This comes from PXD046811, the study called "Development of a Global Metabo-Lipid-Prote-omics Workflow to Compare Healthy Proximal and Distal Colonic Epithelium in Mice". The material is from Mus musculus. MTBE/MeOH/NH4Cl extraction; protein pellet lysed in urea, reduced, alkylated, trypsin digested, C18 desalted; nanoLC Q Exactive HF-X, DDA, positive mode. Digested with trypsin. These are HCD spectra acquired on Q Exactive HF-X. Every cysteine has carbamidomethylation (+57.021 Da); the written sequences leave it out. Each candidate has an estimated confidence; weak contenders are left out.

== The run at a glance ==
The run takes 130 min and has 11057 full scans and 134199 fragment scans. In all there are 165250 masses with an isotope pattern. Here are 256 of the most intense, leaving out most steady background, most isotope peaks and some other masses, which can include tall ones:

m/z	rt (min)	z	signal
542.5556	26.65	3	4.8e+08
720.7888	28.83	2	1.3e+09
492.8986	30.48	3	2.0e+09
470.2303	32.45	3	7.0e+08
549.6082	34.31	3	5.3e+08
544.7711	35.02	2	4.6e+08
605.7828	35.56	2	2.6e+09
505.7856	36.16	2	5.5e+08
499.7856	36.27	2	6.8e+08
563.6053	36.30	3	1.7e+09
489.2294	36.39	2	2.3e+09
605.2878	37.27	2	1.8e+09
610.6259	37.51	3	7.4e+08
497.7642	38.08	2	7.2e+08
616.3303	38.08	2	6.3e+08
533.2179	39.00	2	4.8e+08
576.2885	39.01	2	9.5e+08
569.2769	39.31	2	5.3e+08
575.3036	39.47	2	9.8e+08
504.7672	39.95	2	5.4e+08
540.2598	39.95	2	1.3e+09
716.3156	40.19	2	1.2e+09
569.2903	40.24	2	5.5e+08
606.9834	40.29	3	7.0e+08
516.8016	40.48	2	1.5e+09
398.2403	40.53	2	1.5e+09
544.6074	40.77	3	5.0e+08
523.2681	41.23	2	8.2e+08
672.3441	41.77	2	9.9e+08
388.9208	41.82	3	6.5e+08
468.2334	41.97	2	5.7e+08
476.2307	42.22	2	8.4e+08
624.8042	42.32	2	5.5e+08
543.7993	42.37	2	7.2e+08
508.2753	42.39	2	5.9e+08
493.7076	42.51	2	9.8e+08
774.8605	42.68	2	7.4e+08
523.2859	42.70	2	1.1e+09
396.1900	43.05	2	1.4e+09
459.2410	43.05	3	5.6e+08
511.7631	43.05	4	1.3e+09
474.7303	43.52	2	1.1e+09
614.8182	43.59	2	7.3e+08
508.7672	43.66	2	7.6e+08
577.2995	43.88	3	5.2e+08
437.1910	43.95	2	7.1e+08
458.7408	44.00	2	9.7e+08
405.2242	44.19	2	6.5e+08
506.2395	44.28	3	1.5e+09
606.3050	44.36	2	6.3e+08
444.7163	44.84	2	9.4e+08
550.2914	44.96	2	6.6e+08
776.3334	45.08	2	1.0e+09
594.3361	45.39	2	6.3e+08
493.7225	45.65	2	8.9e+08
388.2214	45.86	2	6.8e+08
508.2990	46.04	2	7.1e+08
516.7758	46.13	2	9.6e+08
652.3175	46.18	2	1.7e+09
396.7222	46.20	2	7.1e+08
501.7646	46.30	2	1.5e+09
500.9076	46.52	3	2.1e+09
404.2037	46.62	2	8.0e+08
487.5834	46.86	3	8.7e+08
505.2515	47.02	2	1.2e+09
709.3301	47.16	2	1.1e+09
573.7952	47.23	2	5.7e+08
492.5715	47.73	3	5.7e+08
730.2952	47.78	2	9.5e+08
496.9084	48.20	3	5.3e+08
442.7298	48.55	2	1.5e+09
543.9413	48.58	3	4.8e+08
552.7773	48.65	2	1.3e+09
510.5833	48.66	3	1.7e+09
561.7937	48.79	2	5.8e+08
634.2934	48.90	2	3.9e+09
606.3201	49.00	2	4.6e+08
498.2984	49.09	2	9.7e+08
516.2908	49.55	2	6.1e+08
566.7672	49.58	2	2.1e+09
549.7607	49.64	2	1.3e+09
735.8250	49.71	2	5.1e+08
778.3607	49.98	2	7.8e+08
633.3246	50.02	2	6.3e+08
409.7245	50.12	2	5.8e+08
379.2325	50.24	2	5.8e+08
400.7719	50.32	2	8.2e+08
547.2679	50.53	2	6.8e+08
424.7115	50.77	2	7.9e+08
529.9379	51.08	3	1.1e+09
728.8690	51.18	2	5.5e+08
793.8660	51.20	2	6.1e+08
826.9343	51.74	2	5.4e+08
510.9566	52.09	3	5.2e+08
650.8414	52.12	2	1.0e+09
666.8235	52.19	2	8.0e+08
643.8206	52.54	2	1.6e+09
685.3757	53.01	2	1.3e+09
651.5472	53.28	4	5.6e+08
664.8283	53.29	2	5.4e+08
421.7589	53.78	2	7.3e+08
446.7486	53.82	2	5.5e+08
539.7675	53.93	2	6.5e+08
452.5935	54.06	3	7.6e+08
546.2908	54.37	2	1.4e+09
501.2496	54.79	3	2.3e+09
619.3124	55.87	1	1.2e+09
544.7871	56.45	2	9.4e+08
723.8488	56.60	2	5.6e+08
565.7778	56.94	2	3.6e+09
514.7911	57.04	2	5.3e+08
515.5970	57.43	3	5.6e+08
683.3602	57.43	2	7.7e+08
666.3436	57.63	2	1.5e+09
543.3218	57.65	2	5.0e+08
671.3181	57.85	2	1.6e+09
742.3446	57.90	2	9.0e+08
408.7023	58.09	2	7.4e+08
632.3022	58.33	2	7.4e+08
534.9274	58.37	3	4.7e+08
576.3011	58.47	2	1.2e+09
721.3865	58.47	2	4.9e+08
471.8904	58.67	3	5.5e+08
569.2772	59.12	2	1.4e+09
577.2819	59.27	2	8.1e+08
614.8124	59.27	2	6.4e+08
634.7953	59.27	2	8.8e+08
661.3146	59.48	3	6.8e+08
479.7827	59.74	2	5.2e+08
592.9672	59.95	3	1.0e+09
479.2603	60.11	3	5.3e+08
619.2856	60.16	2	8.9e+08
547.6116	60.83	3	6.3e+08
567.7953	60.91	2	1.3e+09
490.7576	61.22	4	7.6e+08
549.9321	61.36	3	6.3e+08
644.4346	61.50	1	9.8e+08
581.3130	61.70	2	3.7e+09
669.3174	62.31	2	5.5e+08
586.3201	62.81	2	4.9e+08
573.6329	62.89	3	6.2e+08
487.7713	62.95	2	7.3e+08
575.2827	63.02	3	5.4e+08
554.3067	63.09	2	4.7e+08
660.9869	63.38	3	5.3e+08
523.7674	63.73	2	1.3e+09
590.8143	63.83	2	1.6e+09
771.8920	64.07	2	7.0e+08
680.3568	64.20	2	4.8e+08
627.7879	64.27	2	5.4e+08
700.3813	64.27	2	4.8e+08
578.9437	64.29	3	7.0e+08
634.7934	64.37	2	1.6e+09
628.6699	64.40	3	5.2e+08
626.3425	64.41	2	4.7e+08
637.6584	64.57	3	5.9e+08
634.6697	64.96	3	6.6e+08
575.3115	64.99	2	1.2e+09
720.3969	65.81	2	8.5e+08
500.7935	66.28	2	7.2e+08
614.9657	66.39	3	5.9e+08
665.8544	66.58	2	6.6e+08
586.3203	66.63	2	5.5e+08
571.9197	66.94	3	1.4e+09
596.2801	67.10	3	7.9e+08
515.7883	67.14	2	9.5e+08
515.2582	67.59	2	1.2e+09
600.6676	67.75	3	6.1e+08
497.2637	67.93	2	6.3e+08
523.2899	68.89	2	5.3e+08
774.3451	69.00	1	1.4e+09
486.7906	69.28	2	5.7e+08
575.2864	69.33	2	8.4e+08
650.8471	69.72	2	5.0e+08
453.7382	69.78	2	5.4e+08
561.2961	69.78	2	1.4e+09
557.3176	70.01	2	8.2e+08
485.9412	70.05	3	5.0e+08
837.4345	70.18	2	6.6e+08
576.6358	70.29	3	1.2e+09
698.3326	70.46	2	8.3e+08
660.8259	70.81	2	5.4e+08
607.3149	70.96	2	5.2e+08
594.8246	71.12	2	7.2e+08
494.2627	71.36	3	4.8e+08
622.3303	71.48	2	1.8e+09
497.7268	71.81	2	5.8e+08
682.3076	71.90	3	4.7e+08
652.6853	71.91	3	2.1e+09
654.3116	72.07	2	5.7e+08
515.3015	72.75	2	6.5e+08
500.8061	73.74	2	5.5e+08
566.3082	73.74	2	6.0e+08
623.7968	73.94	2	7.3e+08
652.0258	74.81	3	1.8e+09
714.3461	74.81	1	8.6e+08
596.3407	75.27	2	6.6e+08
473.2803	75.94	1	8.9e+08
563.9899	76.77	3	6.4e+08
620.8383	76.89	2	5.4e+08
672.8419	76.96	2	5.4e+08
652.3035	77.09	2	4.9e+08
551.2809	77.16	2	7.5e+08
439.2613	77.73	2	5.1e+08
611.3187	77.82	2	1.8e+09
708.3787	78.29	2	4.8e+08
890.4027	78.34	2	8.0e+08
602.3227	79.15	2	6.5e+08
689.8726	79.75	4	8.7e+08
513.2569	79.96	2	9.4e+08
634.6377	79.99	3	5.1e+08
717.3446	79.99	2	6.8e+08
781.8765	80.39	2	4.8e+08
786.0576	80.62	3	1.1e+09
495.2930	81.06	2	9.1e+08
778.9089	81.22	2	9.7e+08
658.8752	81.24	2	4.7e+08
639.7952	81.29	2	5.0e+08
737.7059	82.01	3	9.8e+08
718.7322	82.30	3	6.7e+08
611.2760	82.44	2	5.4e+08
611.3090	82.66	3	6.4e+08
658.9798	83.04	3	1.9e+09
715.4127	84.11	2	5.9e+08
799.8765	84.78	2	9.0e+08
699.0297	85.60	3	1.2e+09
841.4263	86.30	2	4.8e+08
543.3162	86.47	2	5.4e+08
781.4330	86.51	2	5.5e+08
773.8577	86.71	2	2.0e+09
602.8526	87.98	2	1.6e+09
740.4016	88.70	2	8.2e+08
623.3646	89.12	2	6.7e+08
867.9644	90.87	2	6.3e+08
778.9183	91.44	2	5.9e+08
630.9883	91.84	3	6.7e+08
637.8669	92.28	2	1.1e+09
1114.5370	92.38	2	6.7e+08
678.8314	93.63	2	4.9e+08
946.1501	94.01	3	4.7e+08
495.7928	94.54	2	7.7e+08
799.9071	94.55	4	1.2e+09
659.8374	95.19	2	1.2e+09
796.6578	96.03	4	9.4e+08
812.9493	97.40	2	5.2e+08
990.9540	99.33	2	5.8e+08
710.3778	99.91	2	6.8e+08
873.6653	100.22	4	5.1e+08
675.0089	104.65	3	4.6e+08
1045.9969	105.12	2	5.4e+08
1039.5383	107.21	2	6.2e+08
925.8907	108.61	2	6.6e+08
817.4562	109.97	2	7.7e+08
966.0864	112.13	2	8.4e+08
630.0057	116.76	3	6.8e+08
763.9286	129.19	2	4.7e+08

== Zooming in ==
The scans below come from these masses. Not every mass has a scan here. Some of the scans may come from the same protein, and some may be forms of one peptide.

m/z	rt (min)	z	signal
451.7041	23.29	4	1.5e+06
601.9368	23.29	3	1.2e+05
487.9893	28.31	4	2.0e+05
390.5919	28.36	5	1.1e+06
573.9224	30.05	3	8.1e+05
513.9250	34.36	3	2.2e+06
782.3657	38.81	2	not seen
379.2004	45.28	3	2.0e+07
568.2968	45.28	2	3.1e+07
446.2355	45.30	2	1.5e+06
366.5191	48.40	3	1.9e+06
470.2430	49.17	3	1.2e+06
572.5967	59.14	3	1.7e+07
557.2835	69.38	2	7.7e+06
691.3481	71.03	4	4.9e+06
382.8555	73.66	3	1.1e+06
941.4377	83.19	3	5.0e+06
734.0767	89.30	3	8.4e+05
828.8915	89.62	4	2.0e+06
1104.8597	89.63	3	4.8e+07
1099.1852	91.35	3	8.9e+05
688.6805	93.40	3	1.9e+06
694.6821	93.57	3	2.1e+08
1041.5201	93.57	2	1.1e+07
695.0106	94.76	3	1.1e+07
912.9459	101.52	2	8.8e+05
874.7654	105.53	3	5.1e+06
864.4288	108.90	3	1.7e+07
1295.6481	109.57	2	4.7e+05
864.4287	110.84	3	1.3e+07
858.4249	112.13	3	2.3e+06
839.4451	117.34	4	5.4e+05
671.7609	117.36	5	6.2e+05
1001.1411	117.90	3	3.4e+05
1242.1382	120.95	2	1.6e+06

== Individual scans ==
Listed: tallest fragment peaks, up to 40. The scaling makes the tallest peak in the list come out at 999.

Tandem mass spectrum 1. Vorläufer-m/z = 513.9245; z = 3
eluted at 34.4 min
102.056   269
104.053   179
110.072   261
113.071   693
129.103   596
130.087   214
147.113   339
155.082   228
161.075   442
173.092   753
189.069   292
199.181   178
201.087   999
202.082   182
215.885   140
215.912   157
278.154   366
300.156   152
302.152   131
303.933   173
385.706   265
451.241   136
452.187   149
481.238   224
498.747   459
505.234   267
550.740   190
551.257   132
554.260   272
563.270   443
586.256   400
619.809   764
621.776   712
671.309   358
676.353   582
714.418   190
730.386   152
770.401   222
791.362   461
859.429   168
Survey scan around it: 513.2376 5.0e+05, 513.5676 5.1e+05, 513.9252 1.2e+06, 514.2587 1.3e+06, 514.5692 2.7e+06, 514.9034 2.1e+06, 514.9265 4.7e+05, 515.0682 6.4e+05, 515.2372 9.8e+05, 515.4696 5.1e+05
Fragment matches: 147.113 y1+ +K; 730.386 y7+; 859.429 y8+ +E; 498.747 y9++ +H; 563.270 y10++ +E; 619.809 y11++ +I; 676.353 y12++ +I; 451.241 y12+++; 189.069 b2+ +GM; 302.152 b3+ +I; 129.103 y1-H2O+; 130.087 y1-NH3+; 554.260 y10-H2O++; 161.075 a2+; 102.056 imm(E); 104.053 imm(M); 110.072 imm(H)
Likeliest peptide: GMIIEHEGDRPASK [99%]

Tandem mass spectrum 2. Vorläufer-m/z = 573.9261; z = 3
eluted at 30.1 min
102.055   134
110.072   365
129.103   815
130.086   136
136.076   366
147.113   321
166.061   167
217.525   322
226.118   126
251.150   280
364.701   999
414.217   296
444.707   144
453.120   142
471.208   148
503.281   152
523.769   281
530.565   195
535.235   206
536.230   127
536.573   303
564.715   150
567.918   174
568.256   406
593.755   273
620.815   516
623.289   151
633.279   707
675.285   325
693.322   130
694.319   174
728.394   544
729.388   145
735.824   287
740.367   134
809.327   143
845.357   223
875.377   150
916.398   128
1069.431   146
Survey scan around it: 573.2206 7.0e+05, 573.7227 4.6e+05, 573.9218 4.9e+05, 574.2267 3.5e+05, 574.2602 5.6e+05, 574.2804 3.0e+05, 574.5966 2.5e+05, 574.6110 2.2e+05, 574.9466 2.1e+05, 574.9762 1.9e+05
Fragment matches: 536.230 y5+; 633.279 y6+ +P; 875.377 y8+ +NQ; 593.755 y11++ +SSH; 675.285 y12++ +Y; 471.208 b8-H2O++; 535.235 b9-H2O++; 567.918 precursor-H2O+++; 568.256 precursor-NH3+++; 102.055 imm(E); 110.072 imm(H); 136.076 imm(Y)
Likeliest peptide: QEIYSSHNQPSCGGR [90%]

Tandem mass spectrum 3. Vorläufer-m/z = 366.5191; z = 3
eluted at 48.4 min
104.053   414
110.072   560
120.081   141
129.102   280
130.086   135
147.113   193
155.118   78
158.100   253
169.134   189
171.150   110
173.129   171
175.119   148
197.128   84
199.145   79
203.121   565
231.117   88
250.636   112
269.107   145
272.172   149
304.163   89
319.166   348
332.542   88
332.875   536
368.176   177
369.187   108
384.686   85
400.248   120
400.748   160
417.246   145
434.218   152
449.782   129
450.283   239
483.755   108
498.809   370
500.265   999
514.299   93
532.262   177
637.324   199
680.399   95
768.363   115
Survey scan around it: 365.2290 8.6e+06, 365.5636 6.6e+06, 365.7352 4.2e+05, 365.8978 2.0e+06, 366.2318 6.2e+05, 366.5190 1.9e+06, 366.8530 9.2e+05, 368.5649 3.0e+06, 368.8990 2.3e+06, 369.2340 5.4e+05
Fragment matches: 175.119 y1+ +R; 272.172 y2+ +P; 500.265 y4+ +PM; 250.636 y4++; 637.324 y5+ +H; 319.166 y5++; 768.363 y6+ +M; 384.686 y6++; 434.218 y7++ +V; 483.755 y8++ +V; 231.117 b2+ +MV; 203.121 a2+; 171.150 internal VV-CO; 199.145 internal VV; 269.107 internal MH; 368.176 internal VMH; 104.053 imm(M); 110.072 imm(H)
Likeliest peptide: MVVMHPMPR [99%]

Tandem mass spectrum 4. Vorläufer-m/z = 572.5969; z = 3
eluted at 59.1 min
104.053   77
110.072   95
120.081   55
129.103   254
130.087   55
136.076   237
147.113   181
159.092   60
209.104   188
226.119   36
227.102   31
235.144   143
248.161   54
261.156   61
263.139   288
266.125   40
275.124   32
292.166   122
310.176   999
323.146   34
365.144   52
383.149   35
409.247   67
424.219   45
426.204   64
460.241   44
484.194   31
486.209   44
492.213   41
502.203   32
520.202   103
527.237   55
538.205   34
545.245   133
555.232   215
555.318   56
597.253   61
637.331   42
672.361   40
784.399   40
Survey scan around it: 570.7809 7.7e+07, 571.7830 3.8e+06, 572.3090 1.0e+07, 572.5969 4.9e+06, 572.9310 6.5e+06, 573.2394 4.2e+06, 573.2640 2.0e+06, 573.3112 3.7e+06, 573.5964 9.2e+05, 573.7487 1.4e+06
Fragment matches: 147.113 y1+ +K; 261.156 y2+ +N; 424.219 y3+ +Y; 637.331 y5+ +NV; 784.399 y6+ +F; 383.149 b3+ +MNH; 597.253 b9++; 129.103 y1-H2O+; 130.087 y1-NH3+; 502.203 b4-H2O+; 104.053 imm(M); 110.072 imm(H); 120.081 imm(F); 136.076 imm(Y); 159.092 imm(W)
Likeliest peptide: MNHHPEWFNVYNK [99%]

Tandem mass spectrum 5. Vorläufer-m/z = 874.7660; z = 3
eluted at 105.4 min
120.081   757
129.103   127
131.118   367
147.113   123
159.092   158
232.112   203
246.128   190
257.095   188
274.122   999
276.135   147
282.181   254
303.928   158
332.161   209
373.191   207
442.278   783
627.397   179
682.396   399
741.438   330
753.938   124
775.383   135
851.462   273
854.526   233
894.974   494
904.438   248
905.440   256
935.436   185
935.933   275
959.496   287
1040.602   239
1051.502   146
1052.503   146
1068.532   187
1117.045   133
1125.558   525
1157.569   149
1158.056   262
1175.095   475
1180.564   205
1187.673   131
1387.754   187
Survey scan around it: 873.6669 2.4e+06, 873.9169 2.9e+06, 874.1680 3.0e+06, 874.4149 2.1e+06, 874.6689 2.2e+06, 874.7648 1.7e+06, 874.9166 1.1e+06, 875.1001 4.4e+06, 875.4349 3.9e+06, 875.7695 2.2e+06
Fragment matches: 442.278 y4+; 627.397 y6+ +GK; 741.438 y7+ +N; 854.526 y8+ +L; 1040.602 y9+ +W; 1187.673 y10+ +F; 1387.754 y12+ +AE; 851.462 y16++; 894.974 y17++ +S; 959.496 y18++ +E; 1068.532 y19++ +W[+31.9898]; 1125.558 y20++ +N; 1175.095 y21++ +V; 274.122 b2+ +IC; 373.191 b3+ +V; 1117.045 y20-NH3++; 246.128 a2+; 120.081 imm(F); 159.092 imm(W)
Likeliest peptide: ICVNW[+31.9898]ESGSGIAEFWLNGKPLGR [90%]

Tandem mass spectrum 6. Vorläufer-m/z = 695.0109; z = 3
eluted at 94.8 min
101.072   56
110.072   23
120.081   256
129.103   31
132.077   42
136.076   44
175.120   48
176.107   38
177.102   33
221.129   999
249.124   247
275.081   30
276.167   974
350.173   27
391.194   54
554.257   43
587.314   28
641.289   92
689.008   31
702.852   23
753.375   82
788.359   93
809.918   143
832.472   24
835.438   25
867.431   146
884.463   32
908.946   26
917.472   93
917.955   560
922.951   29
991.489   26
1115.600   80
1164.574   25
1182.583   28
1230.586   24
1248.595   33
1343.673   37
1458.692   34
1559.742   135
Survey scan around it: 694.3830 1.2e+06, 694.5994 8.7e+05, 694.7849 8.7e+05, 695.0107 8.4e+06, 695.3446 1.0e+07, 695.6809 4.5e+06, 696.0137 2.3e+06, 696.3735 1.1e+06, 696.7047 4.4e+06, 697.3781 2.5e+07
Fragment matches: 175.120 y1+ +R; 276.167 y2+ +T; 391.194 y3+ +N[+0.9840]; 554.257 y4+ +Y; 641.289 y5+ +S; 788.359 y6+ +F; 1248.595 y10+; 702.852 y11++ +R; 753.375 y12++ +T; 809.918 y13++ +L; 867.431 y14++ +D; 917.955 y15++ +T; 991.489 y16++ +F; 249.124 b2+ +TF; 350.173 b3+ +T; 835.438 b7+; 1182.583 b10+ +PYS; 1230.586 y10-H2O+; 908.946 y15-H2O++; 1164.574 b10-H2O+; 221.129 a2+; 689.008 precursor-H2O+++; 120.081 imm(F); 136.076 imm(Y)
Likeliest peptide: TFTDLTRPYSIFSYN[+0.9840]TR [99%]

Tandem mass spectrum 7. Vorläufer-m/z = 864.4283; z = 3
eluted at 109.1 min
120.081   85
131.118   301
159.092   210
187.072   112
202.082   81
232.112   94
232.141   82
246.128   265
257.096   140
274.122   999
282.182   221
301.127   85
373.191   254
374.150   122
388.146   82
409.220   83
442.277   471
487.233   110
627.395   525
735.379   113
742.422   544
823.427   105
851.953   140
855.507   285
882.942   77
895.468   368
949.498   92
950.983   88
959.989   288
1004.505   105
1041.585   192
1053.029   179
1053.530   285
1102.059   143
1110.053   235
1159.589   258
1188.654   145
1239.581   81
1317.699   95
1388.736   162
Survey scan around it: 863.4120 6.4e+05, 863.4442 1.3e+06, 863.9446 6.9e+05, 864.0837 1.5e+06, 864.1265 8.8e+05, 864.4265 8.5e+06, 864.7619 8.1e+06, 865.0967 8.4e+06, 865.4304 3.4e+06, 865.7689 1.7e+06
Compared with scan 5, the neutral mass is about 31.01 Da lighter. Shared peaks include scan 5's b2+, b3+, y4+ and y6+. Shifted by that mass, divided by the ion's charge: scan 5's y19++ to 1053.029, y20++ to 1110.053, y21++ to 1159.589.
Fragment matches: 232.141 y2+ +GR; 442.277 y4+ +PL; 627.395 y6+ +GK; 742.422 y7+ +N[+0.9840]; 855.507 y8+ +L; 1041.585 y9+ +W; 1188.654 y10+ +F; 1317.699 y11+ +E; 1388.736 y12+ +A; 851.953 y16++; 895.468 y17++ +S; 959.989 y18++ +E; 1053.029 y19++ +W; 1110.053 y20++ +N; 1159.589 y21++ +V; 274.122 b2+ +IC; 373.191 b3+ +V; 487.233 b4+ +N; 950.983 y18-H2O++; 246.128 a2+; 202.082 internal GSG; 374.150 internal CVN; 120.081 imm(F); 159.092 imm(W); 1053.530 y19++ isotope
Likeliest peptide: ICVNWESGSGIAEFWLN[+0.9840]GKPLGR [99%]

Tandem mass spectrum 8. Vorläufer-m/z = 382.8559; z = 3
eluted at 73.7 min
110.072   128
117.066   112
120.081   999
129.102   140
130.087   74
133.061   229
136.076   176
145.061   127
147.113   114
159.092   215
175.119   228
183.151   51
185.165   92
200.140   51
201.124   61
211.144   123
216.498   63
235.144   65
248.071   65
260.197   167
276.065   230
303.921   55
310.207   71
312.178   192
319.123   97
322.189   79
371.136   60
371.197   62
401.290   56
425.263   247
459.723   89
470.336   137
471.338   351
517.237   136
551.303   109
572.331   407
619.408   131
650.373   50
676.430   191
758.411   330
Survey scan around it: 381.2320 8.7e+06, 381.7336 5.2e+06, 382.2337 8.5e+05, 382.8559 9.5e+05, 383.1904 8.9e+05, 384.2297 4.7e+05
Fragment matches: 175.119 y1+ +R; 312.178 y2+ +H; 425.263 y3+ +L; 572.331 y4+ +F; 758.411 y5+ +W; 459.723 y6++ +C; 517.237 y7++ +D; 371.197 y5-NH3++; 371.136 b3-H2O+; 201.124 a2+; 248.071 internal DC-CO; 276.065 internal DC; 110.072 imm(H); 120.081 imm(F); 159.092 imm(W)
Likeliest peptide: IDCWFLHR [99%]

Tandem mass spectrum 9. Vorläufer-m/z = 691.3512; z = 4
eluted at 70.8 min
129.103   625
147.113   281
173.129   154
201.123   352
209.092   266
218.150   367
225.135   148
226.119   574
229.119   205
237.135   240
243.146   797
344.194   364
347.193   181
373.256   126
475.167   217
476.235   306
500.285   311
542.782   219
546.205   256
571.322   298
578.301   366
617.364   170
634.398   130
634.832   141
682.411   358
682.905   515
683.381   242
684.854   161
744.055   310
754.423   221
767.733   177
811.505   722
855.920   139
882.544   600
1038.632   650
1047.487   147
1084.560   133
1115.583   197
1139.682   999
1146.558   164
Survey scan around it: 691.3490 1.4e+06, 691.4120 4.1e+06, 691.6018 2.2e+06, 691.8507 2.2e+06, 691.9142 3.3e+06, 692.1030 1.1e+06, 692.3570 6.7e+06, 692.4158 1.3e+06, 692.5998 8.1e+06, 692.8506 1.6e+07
Fragment matches: 147.113 y1+ +K; 1115.583 y20++; 744.055 y20+++; 767.733 y21+++ +A; 201.123 b2+ +IS; 129.103 y1-H2O+; 173.129 a2+
Likeliest peptide: ISTCAPSTLHITQNAEQELHSPTVK [60%]

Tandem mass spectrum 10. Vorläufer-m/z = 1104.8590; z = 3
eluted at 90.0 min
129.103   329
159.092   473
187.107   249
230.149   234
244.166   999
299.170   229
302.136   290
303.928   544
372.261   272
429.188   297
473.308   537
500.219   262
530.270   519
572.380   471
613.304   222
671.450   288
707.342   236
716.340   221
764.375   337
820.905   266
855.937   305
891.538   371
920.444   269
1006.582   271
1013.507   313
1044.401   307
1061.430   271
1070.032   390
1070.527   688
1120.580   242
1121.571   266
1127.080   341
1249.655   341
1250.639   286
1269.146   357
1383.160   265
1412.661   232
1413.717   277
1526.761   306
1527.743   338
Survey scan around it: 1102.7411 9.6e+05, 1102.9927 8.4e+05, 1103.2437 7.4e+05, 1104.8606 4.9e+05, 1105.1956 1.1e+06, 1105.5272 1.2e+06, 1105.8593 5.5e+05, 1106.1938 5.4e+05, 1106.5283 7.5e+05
Fragment matches: 244.166 y2+ +PK; 372.261 y3+ +K; 473.308 y4+ +T; 572.380 y5+ +V; 671.450 y6+ +V; 891.538 y8+ +GY; 1120.580 y10+ +DN; 1249.655 y11+ +E; 1526.761 y13+ +NY; 855.937 y15++ +AL; 1070.032 y18++ +NWQ; 187.107 b2+ +VS; 302.136 b3+ +D; 1061.430 b10+; 129.103 y1-H2O+; 1044.401 b10-NH3+; 230.149 internal TK; 299.170 internal ALN; 429.188 internal NWQ; 159.092 imm(W); 1070.527 y18++ isotope
Likeliest peptide: VSDSCNNGNLINWQALNYEDNGYVVTKPK [99%]

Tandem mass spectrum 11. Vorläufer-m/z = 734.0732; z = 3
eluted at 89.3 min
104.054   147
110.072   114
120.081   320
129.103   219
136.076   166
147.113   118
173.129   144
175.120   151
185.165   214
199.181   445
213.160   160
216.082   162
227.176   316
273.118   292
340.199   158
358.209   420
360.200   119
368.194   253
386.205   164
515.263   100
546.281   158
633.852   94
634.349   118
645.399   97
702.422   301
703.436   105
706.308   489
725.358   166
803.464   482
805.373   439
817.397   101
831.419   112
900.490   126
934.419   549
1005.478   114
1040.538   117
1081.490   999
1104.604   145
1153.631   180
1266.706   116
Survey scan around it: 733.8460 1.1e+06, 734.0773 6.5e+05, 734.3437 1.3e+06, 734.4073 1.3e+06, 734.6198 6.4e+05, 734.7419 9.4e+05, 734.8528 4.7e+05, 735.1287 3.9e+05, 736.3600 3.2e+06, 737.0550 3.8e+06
Fragment matches: 147.113 y1+ +K; 645.399 y7+; 702.422 y8+ +G; 803.464 y9+ +T; 1104.604 y12+ +GLM; 227.176 b2+ +II; 358.209 b3+ +M; 900.490 b8+; 1153.631 b11+ +PVG; 1266.706 b12+ +L; 633.852 b12++; 129.103 y1-H2O+; 340.199 b3-H2O+; 199.181 a2+; 104.054 imm(M); 634.349 b12++ isotope
Likeliest peptide: IIMGEKVEPVGLMTGSGVVGVK [90%]
Probable co-eluting peptide: GTGGIFEVCWNAR, charge 2, m/z 733.85; its peaks: 175.120 y1+; 273.118 b4+; 360.200 y3+; 386.205 b5+; 546.281 y4+; 706.308 y5+; 934.419 y7+; 1081.490 y8+

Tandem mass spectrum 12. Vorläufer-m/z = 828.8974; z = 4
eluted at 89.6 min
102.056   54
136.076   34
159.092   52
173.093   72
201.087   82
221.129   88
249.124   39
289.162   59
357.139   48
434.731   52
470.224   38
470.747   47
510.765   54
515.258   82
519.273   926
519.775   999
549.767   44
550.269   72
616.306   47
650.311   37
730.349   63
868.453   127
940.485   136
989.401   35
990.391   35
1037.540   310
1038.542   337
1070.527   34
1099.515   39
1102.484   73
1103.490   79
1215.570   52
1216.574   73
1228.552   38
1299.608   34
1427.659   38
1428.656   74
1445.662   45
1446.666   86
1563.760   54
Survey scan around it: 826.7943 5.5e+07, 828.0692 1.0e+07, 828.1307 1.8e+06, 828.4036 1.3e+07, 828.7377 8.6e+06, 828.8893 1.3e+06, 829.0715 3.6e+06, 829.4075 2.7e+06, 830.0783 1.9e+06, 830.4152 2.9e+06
Fragment matches: 1563.760 y27++; 102.056 imm(E); 136.076 imm(Y); 159.092 imm(W)
Likeliest peptide: VSDSCNNGNLINWQALNYEDNGYVVTKPK [60%]

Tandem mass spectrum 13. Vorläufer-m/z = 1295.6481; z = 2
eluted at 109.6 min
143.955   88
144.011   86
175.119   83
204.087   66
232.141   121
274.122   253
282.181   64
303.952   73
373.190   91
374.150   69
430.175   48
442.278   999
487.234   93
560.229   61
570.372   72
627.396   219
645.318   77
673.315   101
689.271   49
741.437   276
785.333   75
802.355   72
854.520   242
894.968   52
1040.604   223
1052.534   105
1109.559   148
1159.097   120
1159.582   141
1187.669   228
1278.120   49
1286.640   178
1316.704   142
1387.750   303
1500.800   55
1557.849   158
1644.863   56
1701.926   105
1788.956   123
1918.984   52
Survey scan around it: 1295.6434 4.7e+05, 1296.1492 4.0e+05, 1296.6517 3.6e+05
Compared with scan 7, the neutral mass is about 0.98 Da lighter. Shared peaks include that scan's b2+, b3+, b4+, y2+, y4+ and y6+. Shifted by that mass: scan 7's y7+ to 741.437, y8+ to 854.520, y9+ to 1040.604, y10+ to 1187.669, y11+ to 1316.704.
Fragment matches: 175.119 y1+ +R; 232.141 y2+ +G; 442.278 y4+ +PL; 570.372 y5+ +K; 627.396 y6+ +G; 741.437 y7+ +N; 854.520 y8+ +L; 1040.604 y9+ +W; 1187.669 y10+ +F; 1316.704 y11+ +E; 1387.750 y12+ +A; 1557.849 y14+ +GI; 1701.926 y16+ +GS; 1788.956 y17+ +S; 894.968 y17++; 1052.534 y19++ +WE; 1109.559 y20++ +N; 1159.097 y21++ +V; 274.122 b2+ +IC; 373.190 b3+ +V; 487.234 b4+ +N; 673.315 b5+ +W; 802.355 b6+ +E; 785.333 b6-NH3+; 645.318 a5+; 1286.640 precursor-H2O++; 374.150 internal CVN; 430.175 internal NWE; 560.229 internal CVNW
Likeliest peptide: ICVNWESGSGIAEFWLNGKPLGR [99%]

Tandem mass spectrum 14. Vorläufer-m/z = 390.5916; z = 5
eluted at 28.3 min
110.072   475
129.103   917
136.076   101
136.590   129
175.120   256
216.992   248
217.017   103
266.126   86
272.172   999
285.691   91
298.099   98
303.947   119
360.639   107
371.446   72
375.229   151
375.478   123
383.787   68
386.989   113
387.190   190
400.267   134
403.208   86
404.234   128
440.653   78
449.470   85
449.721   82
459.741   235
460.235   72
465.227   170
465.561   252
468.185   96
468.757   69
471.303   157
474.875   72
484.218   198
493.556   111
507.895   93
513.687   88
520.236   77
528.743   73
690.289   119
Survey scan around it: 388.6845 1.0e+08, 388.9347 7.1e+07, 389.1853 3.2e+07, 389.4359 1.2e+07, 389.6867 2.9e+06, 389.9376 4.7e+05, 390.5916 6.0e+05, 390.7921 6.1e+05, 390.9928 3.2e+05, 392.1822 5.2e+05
Fragment matches: 175.120 y1+ +R; 272.172 y2+ +P; 136.590 y2++; 400.267 y3+ +K; 471.303 y4+ +A; 285.691 y5++ +V; 266.126 b2+ +HQ; 468.185 b4+ +SD; 360.639 b6++ +HD; 440.653 b7++ +C; 690.289 b11++; 493.556 b12+++ +V; 386.989 precursor-H2O^5; 387.190 precursor-NH3^5; 110.072 imm(H)
Likeliest peptide: HQSDHDCEKLEVAKPR [99%]

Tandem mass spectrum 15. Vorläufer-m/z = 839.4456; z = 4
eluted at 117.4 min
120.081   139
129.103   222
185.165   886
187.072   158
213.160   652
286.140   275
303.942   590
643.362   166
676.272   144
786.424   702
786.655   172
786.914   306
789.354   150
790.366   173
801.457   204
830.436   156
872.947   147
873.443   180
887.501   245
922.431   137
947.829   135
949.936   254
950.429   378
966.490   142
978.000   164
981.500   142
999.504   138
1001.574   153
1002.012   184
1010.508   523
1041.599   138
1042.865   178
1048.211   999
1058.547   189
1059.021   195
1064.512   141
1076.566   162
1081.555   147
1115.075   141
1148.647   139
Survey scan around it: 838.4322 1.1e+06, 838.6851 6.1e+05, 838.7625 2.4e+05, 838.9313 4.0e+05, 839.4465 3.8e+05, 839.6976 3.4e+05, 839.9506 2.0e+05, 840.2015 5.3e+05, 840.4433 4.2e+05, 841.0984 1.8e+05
Fragment matches: 887.501 y7+; 947.829 y24+++; 981.500 y25+++ +T; 1010.508 y26+++ +S; 1048.211 y27+++ +L; 213.160 b2+ +LV; 1058.547 y9-NH3+; 185.165 a2+; 120.081 imm(F)
Likeliest peptide: LVLSTFSNIREELGHLQNDLTSLENDKIR [60%]

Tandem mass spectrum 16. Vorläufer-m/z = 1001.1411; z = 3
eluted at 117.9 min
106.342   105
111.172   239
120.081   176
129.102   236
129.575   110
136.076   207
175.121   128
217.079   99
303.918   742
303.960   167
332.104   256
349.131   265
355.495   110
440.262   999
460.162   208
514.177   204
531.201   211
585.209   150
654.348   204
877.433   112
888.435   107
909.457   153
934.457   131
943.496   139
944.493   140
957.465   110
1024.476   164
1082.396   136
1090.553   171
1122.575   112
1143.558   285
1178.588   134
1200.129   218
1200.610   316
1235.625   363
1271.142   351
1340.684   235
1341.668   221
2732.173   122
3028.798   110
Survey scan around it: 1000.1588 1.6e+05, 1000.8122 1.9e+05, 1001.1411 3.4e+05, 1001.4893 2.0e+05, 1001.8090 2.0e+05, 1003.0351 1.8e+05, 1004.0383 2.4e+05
Fragment matches: 175.121 y1+ +R; 440.262 y4+ +PAP; 943.496 y8+; 1090.553 y9+ +F; 1340.684 y11+ +YS; 1143.558 y19++; 1235.625 y21++ +AI; 1271.142 y22++ +A; 332.104 b3+ +CGN; 460.162 b4+ +Q; 531.201 b5+ +A; 514.177 b5-NH3+; 585.209 b6-NH3+; 120.081 imm(F); 136.076 imm(Y); 944.493 y8+ isotope
Likeliest peptide: CGNQAAIMELDDTLKYSFLQFDPAPR selected as M+1 [45%]; else CGNQAAIMELDDTLKYSFLQ[+0.9840]FDPAPR [40%]
The extra dalton could be deamidation or an isotope peak.

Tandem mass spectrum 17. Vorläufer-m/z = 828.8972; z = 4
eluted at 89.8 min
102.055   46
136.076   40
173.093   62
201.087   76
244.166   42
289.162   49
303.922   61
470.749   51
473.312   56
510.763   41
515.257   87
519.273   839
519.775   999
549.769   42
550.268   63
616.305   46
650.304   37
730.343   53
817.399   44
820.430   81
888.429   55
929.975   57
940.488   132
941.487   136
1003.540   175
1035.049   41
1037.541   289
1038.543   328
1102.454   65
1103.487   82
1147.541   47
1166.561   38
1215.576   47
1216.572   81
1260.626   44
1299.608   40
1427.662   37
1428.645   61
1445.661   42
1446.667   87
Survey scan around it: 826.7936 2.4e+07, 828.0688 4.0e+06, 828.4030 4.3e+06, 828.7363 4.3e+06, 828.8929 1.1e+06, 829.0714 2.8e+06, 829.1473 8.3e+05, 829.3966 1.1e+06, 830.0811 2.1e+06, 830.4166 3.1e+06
Fragment matches: 244.166 y2+ +PK; 473.312 y4+ +TK; 820.430 y14++; 102.055 imm(E); 136.076 imm(Y)
Likeliest peptide: VSDSCNNGNLINWQALNYEDNGYVVTKPK [60%]

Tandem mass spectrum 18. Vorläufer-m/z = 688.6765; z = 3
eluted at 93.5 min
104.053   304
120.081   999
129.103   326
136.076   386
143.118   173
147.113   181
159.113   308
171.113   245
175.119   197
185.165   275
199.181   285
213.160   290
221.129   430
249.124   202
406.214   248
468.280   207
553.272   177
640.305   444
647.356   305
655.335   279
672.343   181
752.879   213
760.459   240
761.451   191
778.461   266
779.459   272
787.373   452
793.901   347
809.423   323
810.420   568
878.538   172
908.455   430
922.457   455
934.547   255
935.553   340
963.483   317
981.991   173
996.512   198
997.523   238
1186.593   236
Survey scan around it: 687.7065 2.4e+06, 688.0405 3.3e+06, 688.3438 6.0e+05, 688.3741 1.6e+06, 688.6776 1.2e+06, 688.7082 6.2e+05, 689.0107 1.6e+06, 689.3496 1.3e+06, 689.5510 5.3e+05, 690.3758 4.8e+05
Fragment matches: 175.119 y1+ +R; 553.272 y4+ +YNT; 640.305 y5+ +S; 787.373 y6+ +F; 752.879 y12++; 809.423 y13++ +L; 908.455 y15++ +TD[-18.0106]; 981.991 y16++ +F; 249.124 b2+ +TF; 221.129 a2+; 120.081 imm(F); 136.076 imm(Y)
Likeliest peptide: TFTD[-18.0106]LTRPYSIFSYNTR [50%]; else TFT[-18.0106]DLTRPYSIFSYNTR [40%]
These differ only in where the modification sits.

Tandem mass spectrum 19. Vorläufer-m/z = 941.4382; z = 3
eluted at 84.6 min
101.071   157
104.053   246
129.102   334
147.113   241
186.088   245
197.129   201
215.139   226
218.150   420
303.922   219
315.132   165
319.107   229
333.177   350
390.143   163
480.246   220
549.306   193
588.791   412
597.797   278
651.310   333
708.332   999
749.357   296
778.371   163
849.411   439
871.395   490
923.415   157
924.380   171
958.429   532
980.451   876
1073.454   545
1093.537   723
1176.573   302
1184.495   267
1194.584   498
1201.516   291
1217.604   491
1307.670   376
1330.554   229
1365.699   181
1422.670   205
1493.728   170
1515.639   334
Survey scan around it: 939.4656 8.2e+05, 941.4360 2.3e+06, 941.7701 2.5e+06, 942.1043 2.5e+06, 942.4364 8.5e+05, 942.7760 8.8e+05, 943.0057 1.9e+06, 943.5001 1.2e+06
Fragment matches: 147.113 y1+ +K; 218.150 y2+ +A; 333.177 y3+ +D; 480.246 y4+ +F; 651.310 y6+ +GN; 708.332 y7+ +G; 871.395 y8+ +Y; 958.429 y9+ +S; 1073.454 y10+ +D; 1201.516 y11+ +Q; 1330.554 y12+ +E; 1515.639 y14+ +GQ; 549.306 b5+; 778.371 b8+ +GGD; 849.411 b9+ +A; 980.451 b10+ +M; 1093.537 b11+ +I; 1194.584 b12+ +T; 597.797 b12++; 1307.670 b13+ +L; 129.102 y1-H2O+; 1184.495 y11-NH3+; 1176.573 b12-H2O+; 588.791 b12-H2O++; 186.088 internal GQ; 197.129 internal IT-H2O; 215.139 internal IT; 315.132 internal GQE; 101.071 imm(Q); 104.053 imm(M)
Likeliest peptide: KGYTVGGDAMITLGQEQDSYGGNFDAK [99%]

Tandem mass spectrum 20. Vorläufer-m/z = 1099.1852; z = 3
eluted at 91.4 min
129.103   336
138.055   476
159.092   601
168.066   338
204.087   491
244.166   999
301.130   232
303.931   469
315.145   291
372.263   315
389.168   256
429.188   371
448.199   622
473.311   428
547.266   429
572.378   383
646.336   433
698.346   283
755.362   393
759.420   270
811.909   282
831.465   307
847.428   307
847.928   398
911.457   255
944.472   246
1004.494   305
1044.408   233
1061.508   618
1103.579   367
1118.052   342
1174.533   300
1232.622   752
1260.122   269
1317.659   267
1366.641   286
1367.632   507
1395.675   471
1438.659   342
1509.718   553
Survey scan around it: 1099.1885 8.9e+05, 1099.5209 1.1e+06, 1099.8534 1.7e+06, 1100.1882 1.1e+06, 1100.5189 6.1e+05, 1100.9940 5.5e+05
Compared with scan 10, this peptide measures about 17.02 Da lighter. The peaks in common include that scan's y2+, y3+, y4+ and y5+. Moved by the same mass, divided by the ion's charge: that scan's y10+ to 1103.579, y11+ to 1232.622, y13+ to 1509.718, y15++ to 847.428, y18++ to 1061.508.
Fragment matches: 244.166 y2+ +PK; 372.263 y3+ +K; 473.311 y4+ +T; 572.378 y5+ +V; 1103.579 y10+; 1232.622 y11+ +E; 1395.675 y12+ +Y; 698.346 y12++; 1509.718 y13+ +N; 755.362 y13++; 811.909 y14++ +L; 847.428 y15++ +A; 911.457 y16++ +Q; 1004.494 y17++ +W; 1061.508 y18++ +N; 1118.052 y19++ +I; 1260.122 y22++ +GNL; 389.168 b4+; 1174.533 b11+; 129.103 y1-H2O+; 1044.408 b10-NH3+; 301.130 internal NW; 315.145 internal WQ; 429.188 internal NWQ; 159.092 imm(W); 847.928 y15++ isotope
Likeliest peptide: VSDSCNNGNLINWQALNYEDN[-17.0265]GYVVTKPK [70%]

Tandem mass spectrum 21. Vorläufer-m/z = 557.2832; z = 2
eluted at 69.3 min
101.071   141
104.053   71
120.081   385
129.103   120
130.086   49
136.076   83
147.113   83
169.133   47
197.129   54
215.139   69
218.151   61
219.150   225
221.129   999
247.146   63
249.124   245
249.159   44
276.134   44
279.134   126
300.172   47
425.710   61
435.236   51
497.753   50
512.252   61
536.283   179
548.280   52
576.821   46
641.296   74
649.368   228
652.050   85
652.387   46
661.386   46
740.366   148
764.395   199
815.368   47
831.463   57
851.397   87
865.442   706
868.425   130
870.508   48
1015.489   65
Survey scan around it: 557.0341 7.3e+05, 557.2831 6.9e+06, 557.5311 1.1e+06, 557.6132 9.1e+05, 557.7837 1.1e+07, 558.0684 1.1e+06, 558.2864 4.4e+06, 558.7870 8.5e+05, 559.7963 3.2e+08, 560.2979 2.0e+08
Fragment matches: 279.134 y2+ +PY; 435.236 y3+ +R; 536.283 y4+ +T; 649.368 y5+ +L; 764.395 y6+ +D; 865.442 y7+ +T; 249.124 b2+ +TF; 497.753 y8-H2O++; 221.129 a2+; 548.280 precursor-H2O++; 197.129 internal LT-H2O; 215.139 internal LT; 120.081 imm(F); 136.076 imm(Y)
Likeliest peptide: TFTDLTRPY [99%]

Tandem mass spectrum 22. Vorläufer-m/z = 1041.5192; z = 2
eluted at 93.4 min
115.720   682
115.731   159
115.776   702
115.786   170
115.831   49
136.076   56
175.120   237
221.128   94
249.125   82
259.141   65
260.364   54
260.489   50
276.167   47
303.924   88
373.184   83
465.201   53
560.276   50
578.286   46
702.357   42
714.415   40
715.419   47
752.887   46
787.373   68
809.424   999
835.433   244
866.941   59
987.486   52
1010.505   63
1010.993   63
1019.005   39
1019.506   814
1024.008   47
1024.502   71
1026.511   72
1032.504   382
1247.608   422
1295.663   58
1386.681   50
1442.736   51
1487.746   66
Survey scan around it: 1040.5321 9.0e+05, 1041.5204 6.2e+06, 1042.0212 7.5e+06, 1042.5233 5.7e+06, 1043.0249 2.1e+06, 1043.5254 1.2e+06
Compared with scan 6, the neutral mass is about 0.99 Da lighter. Shared peaks include that scan's b2+, b7+, y1+ and y2+. Shifted by that mass, divided by the ion's charge: scan 6's y6+ to 787.373, y10+ to 1247.608, y11++ to 702.357, y12++ to 752.887, y13++ to 809.424.
Fragment matches: 175.120 y1+ +R; 276.167 y2+ +T; 787.373 y6+; 987.486 y8+ +SI; 1247.608 y10+ +PY; 702.357 y11++ +R; 752.887 y12++ +T; 809.424 y13++ +L; 866.941 y14++ +D; 249.125 b2+ +TF; 465.201 b4+ +TD; 578.286 b5+ +L; 835.433 b7+ +TR; 1295.663 b11+; 1442.736 b12+ +F; 259.141 y2-NH3+; 373.184 y3-NH3+; 1386.681 y11-NH3+; 1487.746 y12-NH3+; 560.276 b5-H2O+; 221.128 a2+; 1032.504 precursor-H2O++; 136.076 imm(Y)
Likeliest peptide: TFTDLTRPYSIFSYNTR [99%]

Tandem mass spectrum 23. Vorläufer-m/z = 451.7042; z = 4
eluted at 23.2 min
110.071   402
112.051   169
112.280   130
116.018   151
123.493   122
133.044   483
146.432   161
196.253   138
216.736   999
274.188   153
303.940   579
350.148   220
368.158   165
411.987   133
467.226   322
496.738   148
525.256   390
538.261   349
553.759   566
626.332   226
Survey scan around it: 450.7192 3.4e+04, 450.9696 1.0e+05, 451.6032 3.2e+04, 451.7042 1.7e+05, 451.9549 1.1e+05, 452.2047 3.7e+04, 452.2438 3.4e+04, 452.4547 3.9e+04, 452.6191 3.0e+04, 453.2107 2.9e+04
Fragment matches: 274.188 y2+ +VR; 626.332 y5+ +SHQ; 496.738 y9++; 553.759 y11++ +GG; 368.158 b3+ +[+42.0106]-SHT; 467.226 b4+ +V; 538.261 b5+ +A; 350.148 b3-H2O+; 110.071 imm(H); 133.044 imm(C(cam))
Likeliest peptide: [+42.0106]-SHTVACGGGGDHSHQVR [99%]

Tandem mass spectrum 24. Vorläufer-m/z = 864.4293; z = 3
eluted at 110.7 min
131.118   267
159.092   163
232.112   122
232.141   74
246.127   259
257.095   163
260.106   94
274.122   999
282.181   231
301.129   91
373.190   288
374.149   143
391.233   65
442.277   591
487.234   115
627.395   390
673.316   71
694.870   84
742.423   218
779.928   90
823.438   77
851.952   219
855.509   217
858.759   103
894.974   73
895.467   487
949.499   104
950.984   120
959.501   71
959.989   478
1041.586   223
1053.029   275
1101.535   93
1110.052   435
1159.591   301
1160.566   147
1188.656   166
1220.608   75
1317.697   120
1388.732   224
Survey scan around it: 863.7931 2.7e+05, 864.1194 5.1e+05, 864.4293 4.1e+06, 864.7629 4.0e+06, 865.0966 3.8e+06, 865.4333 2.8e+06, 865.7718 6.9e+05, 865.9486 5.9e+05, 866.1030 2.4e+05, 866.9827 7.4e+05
Same precursor as scan 7, but 2 min later. Recurring here: that scan's y11+, y12+, y16++, y17++, y18++, y19++, y20++ and y21++.
Fragment matches: 232.141 y2+ +GR; 442.277 y4+ +PL; 627.395 y6+ +GK; 742.423 y7+ +N[+0.9840]; 855.509 y8+ +L; 1041.586 y9+ +W; 1188.656 y10+ +F; 1317.697 y11+ +E; 1388.732 y12+ +A; 694.870 y12++; 779.928 y14++ +GI; 823.438 y15++ +S; 851.952 y16++ +G; 895.467 y17++ +S; 959.989 y18++ +E; 1053.029 y19++ +W; 1110.052 y20++ +N; 1159.591 y21++ +V; 274.122 b2+ +IC; 373.190 b3+ +V; 487.234 b4+ +N; 673.316 b5+ +W; 950.984 y18-H2O++; 1101.535 y20-NH3++; 246.127 a2+; 858.759 precursor-NH3+++; 232.112 internal CV-CO; 260.106 internal CV; 301.129 internal NW; 374.149 internal CVN; 159.092 imm(W)
Likeliest peptide: ICVNWESGSGIAEFWLN[+0.9840]GKPLGR [99%]

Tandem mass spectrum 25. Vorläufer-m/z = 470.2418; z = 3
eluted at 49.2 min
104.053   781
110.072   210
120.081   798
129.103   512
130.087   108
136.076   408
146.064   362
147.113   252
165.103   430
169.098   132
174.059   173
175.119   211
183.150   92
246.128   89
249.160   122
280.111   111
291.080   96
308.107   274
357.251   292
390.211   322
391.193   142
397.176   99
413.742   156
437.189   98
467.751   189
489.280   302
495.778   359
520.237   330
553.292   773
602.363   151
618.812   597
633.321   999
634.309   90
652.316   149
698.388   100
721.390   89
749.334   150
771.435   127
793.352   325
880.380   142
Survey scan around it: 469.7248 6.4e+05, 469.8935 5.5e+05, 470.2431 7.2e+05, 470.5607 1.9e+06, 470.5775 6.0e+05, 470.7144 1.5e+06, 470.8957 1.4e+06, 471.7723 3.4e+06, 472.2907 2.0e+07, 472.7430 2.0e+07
Fragment matches: 175.119 y1+ +R; 390.211 y4+ +GTG; 489.280 y5+ +V; 602.363 y6+ +L; 437.189 b4+; 146.064 b3-H2O++; 110.072 imm(H)
Likeliest peptide: GHNQPCLLVGTGR [90%]

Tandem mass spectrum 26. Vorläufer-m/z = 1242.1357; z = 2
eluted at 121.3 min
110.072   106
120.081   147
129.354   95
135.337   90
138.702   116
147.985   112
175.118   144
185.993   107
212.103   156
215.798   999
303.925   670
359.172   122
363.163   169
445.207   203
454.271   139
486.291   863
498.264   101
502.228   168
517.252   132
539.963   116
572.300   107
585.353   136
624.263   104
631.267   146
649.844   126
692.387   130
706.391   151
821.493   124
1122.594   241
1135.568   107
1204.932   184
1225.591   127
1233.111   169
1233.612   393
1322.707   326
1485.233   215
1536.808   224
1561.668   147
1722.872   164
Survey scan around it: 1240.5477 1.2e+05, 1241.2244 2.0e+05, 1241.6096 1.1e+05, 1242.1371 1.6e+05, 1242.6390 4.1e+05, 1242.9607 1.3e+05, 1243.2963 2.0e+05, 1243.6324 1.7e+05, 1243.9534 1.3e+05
Fragment matches: 486.291 y4+; 585.353 y5+ +V; 821.493 y7+ +HV; 1122.594 y9+ +WD; 1322.707 y11+ +SL; 1536.808 y13+ +DV; 1722.872 y14+ +W; 363.163 b3+ +QSF; 445.207 b4-NH3+; 502.228 b5-NH3+; 631.267 b6-NH3+; 1233.111 precursor-H2O++; 1233.612 precursor-NH3++; 110.072 imm(H); 120.081 imm(F)
Likeliest peptide: QSFVGEIWDVSLWDHVVPLEK [90%]

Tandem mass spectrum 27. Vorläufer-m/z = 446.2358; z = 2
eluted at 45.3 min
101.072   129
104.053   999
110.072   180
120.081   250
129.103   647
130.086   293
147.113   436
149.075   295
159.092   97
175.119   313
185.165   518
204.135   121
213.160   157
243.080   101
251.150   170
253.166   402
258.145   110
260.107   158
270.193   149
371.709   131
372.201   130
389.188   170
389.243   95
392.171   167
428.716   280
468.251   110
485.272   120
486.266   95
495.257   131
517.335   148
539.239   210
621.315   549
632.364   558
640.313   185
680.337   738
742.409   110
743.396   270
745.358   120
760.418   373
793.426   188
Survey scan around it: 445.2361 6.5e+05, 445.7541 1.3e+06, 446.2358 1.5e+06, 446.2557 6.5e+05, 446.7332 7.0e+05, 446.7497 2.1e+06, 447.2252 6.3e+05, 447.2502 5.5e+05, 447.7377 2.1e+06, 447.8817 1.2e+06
Fragment matches: 147.113 y1+ +K; 389.243 y3+ +LE; 517.335 y4+ +K; 632.364 y5+ +D; 760.418 y6+ +Q; 260.107 b2+ +MQ; 745.358 b6+; 129.103 y1-H2O+; 130.086 y1-NH3+; 258.145 y2-H2O+; 742.409 y6-H2O+; 743.396 y6-NH3+; 371.709 y6-H2O++; 372.201 y6-NH3++; 243.080 b2-NH3+; 485.272 internal QDKL; 101.072 imm(Q); 104.053 imm(M)
Likeliest peptide: MQDKLEK [99%]

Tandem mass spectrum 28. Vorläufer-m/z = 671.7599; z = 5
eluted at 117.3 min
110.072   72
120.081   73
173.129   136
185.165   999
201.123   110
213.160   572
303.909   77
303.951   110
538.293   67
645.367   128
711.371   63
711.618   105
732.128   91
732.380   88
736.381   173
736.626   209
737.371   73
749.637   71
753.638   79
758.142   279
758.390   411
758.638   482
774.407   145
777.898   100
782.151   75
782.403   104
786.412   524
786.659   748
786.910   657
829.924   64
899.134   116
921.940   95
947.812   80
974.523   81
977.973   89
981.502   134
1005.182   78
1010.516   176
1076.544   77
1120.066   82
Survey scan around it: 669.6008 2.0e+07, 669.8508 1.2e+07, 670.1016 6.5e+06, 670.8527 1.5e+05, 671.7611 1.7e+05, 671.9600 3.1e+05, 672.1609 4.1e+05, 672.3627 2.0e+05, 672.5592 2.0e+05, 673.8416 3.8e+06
Fragment matches: 645.367 y5+; 774.407 y6+ +E; 974.523 y8+ +SL; 538.293 y9++ +T; 947.812 y24+++; 981.502 y25+++ +T; 1010.516 y26+++ +S; 213.160 b2+ +LV; 185.165 a2+; 110.072 imm(H); 120.081 imm(F)
Likeliest peptide: LVLSTFSNIREELGHLQNDLTSLENDKIR [90%]

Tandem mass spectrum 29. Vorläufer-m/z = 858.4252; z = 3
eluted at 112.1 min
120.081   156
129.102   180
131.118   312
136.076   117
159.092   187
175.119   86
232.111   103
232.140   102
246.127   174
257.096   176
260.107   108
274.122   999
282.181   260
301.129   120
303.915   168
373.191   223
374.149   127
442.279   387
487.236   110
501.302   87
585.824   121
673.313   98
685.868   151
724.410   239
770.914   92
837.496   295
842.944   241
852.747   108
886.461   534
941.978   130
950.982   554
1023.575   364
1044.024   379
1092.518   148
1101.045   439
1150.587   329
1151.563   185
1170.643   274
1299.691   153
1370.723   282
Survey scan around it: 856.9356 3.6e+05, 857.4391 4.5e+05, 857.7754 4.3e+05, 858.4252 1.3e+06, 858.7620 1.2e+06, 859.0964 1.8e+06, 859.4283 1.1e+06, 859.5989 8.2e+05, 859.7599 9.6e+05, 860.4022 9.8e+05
Relative to scan 13, the neutral mass is about 17.03 Da lighter. Shared peaks include that scan's b2+, b3+, b4+, b5+, y1+, y2+ and y4+. Moved by the same mass: that scan's y7+ to 724.410, y8+ to 837.496, y9+ to 1023.575, y10+ to 1170.643, y11+ to 1299.691.
Fragment matches: 175.119 y1+ +R; 232.140 y2+ +G; 442.279 y4+ +PL; 724.410 y7+ +N[-17.0265]GK; 837.496 y8+ +L; 1023.575 y9+ +W; 1170.643 y10+ +F; 585.824 y10++; 1299.691 y11+ +E; 1370.723 y12+ +A; 685.868 y12++; 770.914 y14++ +GI; 842.944 y16++ +GS; 886.461 y17++ +S; 950.982 y18++ +E; 1044.024 y19++ +W; 1101.045 y20++ +N; 1150.587 y21++ +V; 274.122 b2+ +IC; 373.191 b3+ +V; 487.236 b4+ +N; 673.313 b5+ +W; 941.978 y18-H2O++; 246.127 a2+; 852.747 precursor-NH3+++; 232.111 internal CV-CO; 260.107 internal CV; 301.129 internal NW; 374.149 internal CVN; 120.081 imm(F); 159.092 imm(W)
Likeliest peptide: ICVNWESGSGIAEFWLN[-17.0265]GKPLGR [75%]

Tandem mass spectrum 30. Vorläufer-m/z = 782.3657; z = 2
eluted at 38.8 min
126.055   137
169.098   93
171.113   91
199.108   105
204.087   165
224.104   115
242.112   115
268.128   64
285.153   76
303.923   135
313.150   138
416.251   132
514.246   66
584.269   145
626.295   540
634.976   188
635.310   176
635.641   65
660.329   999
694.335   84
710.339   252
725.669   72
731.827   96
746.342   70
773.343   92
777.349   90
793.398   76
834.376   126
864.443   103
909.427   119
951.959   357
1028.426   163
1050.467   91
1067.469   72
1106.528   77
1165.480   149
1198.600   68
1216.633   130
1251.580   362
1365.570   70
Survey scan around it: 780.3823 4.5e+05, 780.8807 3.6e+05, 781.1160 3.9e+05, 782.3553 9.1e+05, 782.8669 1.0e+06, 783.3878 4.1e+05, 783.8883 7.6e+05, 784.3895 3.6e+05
Fragment matches: 909.427 y9+; 1251.580 y13+; 626.295 y13++; 710.339 y15++ +PA; 242.112 b3+ +GSP; 313.150 b4+ +A; 584.269 b7+ +PSS; 1050.467 y11-NH3+; 224.104 b3-H2O+
Likeliest peptide: GSPAPSSASSSASDLSR [90%]

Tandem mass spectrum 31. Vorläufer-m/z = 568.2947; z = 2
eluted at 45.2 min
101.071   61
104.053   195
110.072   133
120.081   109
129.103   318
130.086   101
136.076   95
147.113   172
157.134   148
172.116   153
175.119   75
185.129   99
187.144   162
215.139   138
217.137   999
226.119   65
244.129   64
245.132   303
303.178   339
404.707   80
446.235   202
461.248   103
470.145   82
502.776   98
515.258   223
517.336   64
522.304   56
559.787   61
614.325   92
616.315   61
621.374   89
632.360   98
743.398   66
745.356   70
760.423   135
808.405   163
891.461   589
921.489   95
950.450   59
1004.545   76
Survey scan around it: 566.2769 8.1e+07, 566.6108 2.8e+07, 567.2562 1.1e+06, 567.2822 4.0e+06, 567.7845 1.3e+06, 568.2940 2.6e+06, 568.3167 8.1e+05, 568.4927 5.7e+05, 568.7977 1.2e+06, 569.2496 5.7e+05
Compared with scan 27, this peptide measures about 244.12 Da heavier. The peaks in common include that scan's y1+, y4+, y5+ and y6+.
Fragment matches: 147.113 y1+ +K; 517.336 y4+ +KLE; 632.360 y5+ +D; 760.423 y6+ +Q; 891.461 y7+ +M; 446.235 y7++; 1004.545 y8+ +I; 502.776 y8++; 245.132 b2+ +MI; 129.103 y1-H2O+; 130.086 y1-NH3+; 743.398 y6-NH3+; 217.137 a2+; 559.787 precursor-NH3++; 244.129 internal DK; 101.071 imm(Q); 104.053 imm(M)
Likeliest peptide: MIMQDKLEK [99%]

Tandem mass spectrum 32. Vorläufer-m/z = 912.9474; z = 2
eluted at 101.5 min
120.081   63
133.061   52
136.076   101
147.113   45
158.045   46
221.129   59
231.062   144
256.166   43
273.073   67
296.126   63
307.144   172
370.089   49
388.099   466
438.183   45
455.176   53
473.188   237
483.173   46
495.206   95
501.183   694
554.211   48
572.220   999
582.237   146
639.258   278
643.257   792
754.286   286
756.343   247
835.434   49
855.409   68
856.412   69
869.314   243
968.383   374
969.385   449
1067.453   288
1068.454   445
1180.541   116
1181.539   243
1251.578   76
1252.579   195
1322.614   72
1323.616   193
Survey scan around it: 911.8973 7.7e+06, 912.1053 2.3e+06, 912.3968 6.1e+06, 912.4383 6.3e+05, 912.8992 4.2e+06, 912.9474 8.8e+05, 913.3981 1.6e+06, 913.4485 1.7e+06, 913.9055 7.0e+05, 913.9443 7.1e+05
Compared with scan 6, this peptide measures about 258.13 Da lighter. Shared peaks include scan 6's b7+. Shifted by that mass: scan 6's y3+ to 133.061 (y1+ here), y4+ to 296.126 (y2+ here).
Fragment matches: 133.061 y1+ +N; 296.126 y2+ +Y; 835.434 b7+; 221.129 a2+; 120.081 imm(F); 136.076 imm(Y)
Likeliest peptide: TFTDLTRPYSIFSYN [50%]

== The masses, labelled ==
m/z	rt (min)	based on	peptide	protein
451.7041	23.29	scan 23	[+42.0106]-SHTVACGGGGDHSHQVR	Prkci
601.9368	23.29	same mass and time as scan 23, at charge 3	[+42.0106]-SHTVACGGGGDHSHQVR	Prkci
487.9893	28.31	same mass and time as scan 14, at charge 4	HQSDHDCEKLEVAKPR	Zfand1
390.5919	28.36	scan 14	HQSDHDCEKLEVAKPR	Zfand1
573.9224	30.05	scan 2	QEIYSSHNQPSCGGR	Pof1b
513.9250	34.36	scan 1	GMIIEHEGDRPASK	Slc8a1
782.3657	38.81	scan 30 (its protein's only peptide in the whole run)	GSPAPSSASSSASDLSR	Gps1 (rests on one peptide)
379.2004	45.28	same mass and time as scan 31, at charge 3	MIMQDKLEK	Hspa4 (or a close relative)
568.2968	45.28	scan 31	MIMQDKLEK	Hspa4 (or a close relative)
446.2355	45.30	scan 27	MQDKLEK	Hspa4 (or a close relative)
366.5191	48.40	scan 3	MVVMHPMPR	Cad
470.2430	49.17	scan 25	GHNQPCLLVGTGR	Cad
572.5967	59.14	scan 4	MNHHPEWFNVYNK	Pcbd2
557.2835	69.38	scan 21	TFTDLTRPY	Mptx1
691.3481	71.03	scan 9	ISTCAPSTLHITQNAEQELHSPTVK (uncertain)	Pof1b, if the peptide is right
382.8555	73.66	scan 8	IDCWFLHR	Cad
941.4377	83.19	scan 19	KGYTVGGDAMITLGQEQDSYGGNFDAK	Mptx1
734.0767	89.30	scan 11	IIMGEKVEPVGLMTGSGVVGVK	Cad
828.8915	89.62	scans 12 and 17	VSDSCNNGNLINWQALNYEDNGYVVTKPK (uncertain)	Mptx1, if the peptide is right
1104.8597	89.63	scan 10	VSDSCNNGNLINWQALNYEDNGYVVTKPK	Mptx1
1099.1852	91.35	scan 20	VSDSCNNGNLINWQALNYEDN[-17.0265]GYVVTKPK (uncertain)	Mptx1, if the peptide is right
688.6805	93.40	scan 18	TFTD[-18.0106]LTRPYSIFSYNTR (site uncertain)	Mptx1
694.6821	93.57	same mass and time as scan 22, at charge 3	TFTDLTRPYSIFSYNTR	Mptx1
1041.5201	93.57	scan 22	TFTDLTRPYSIFSYNTR	Mptx1
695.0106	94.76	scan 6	TFTDLTRPYSIFSYN[+0.9840]TR	Mptx1
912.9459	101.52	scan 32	TFTDLTRPYSIFSYN (uncertain)	Mptx1, if the peptide is right
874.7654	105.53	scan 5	ICVNW[+31.9898]ESGSGIAEFWLNGKPLGR	Mptx1
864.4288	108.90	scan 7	ICVNWESGSGIAEFWLN[+0.9840]GKPLGR	Mptx1
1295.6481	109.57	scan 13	ICVNWESGSGIAEFWLNGKPLGR	Mptx1
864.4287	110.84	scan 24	ICVNWESGSGIAEFWLN[+0.9840]GKPLGR	Mptx1
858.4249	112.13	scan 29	ICVNWESGSGIAEFWLN[-17.0265]GKPLGR (uncertain)	Mptx1, if the peptide is right
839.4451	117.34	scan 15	LVLSTFSNIREELGHLQNDLTSLENDKIR (uncertain)	Pof1b, if the peptide is right
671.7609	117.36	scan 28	LVLSTFSNIREELGHLQNDLTSLENDKIR	Pof1b
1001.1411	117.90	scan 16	CGNQAAIMELDDTLKYSFLQFDPAPR selected as M+1 (uncertain)	Ppp2ca (or a close relative)
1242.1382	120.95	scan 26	QSFVGEIWDVSLWDHVVPLEK	Mptx1

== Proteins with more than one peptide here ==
- Scans 2 and 28: 2 peptides of Protein POF1B (Pof1b, Q8K4L4). These scans cover residues 328-356 and 527-541 of its 587 residues. Scans 9 and 15 may belong here too.
- Scans 3, 8, 11 and 25: 4 peptides of Multifunctional protein CAD (Cad, B2RQC6). These scans cover residues 275-287, 832-839, 1241-1262 and 2179-2187 of its 2225 residues.
- Scans 5, 6, 7, 10, 13, 18, 19, 21, 22, 24 and 26: 6 peptides of Pentraxin family member (Mptx1, A0A0R4J077). These scans cover residues 58-74, 113-135 and 140-216 of its 219 residues. Scans 12, 17, 20, 29 and 32 may belong here too.
- Scans 27 and 31: 2 peptides of Heat shock 70 kDa protein 4 (Hspa4, Q61316). These scans cover residues 605-613 of its 841 residues. Each could also come from a close relative.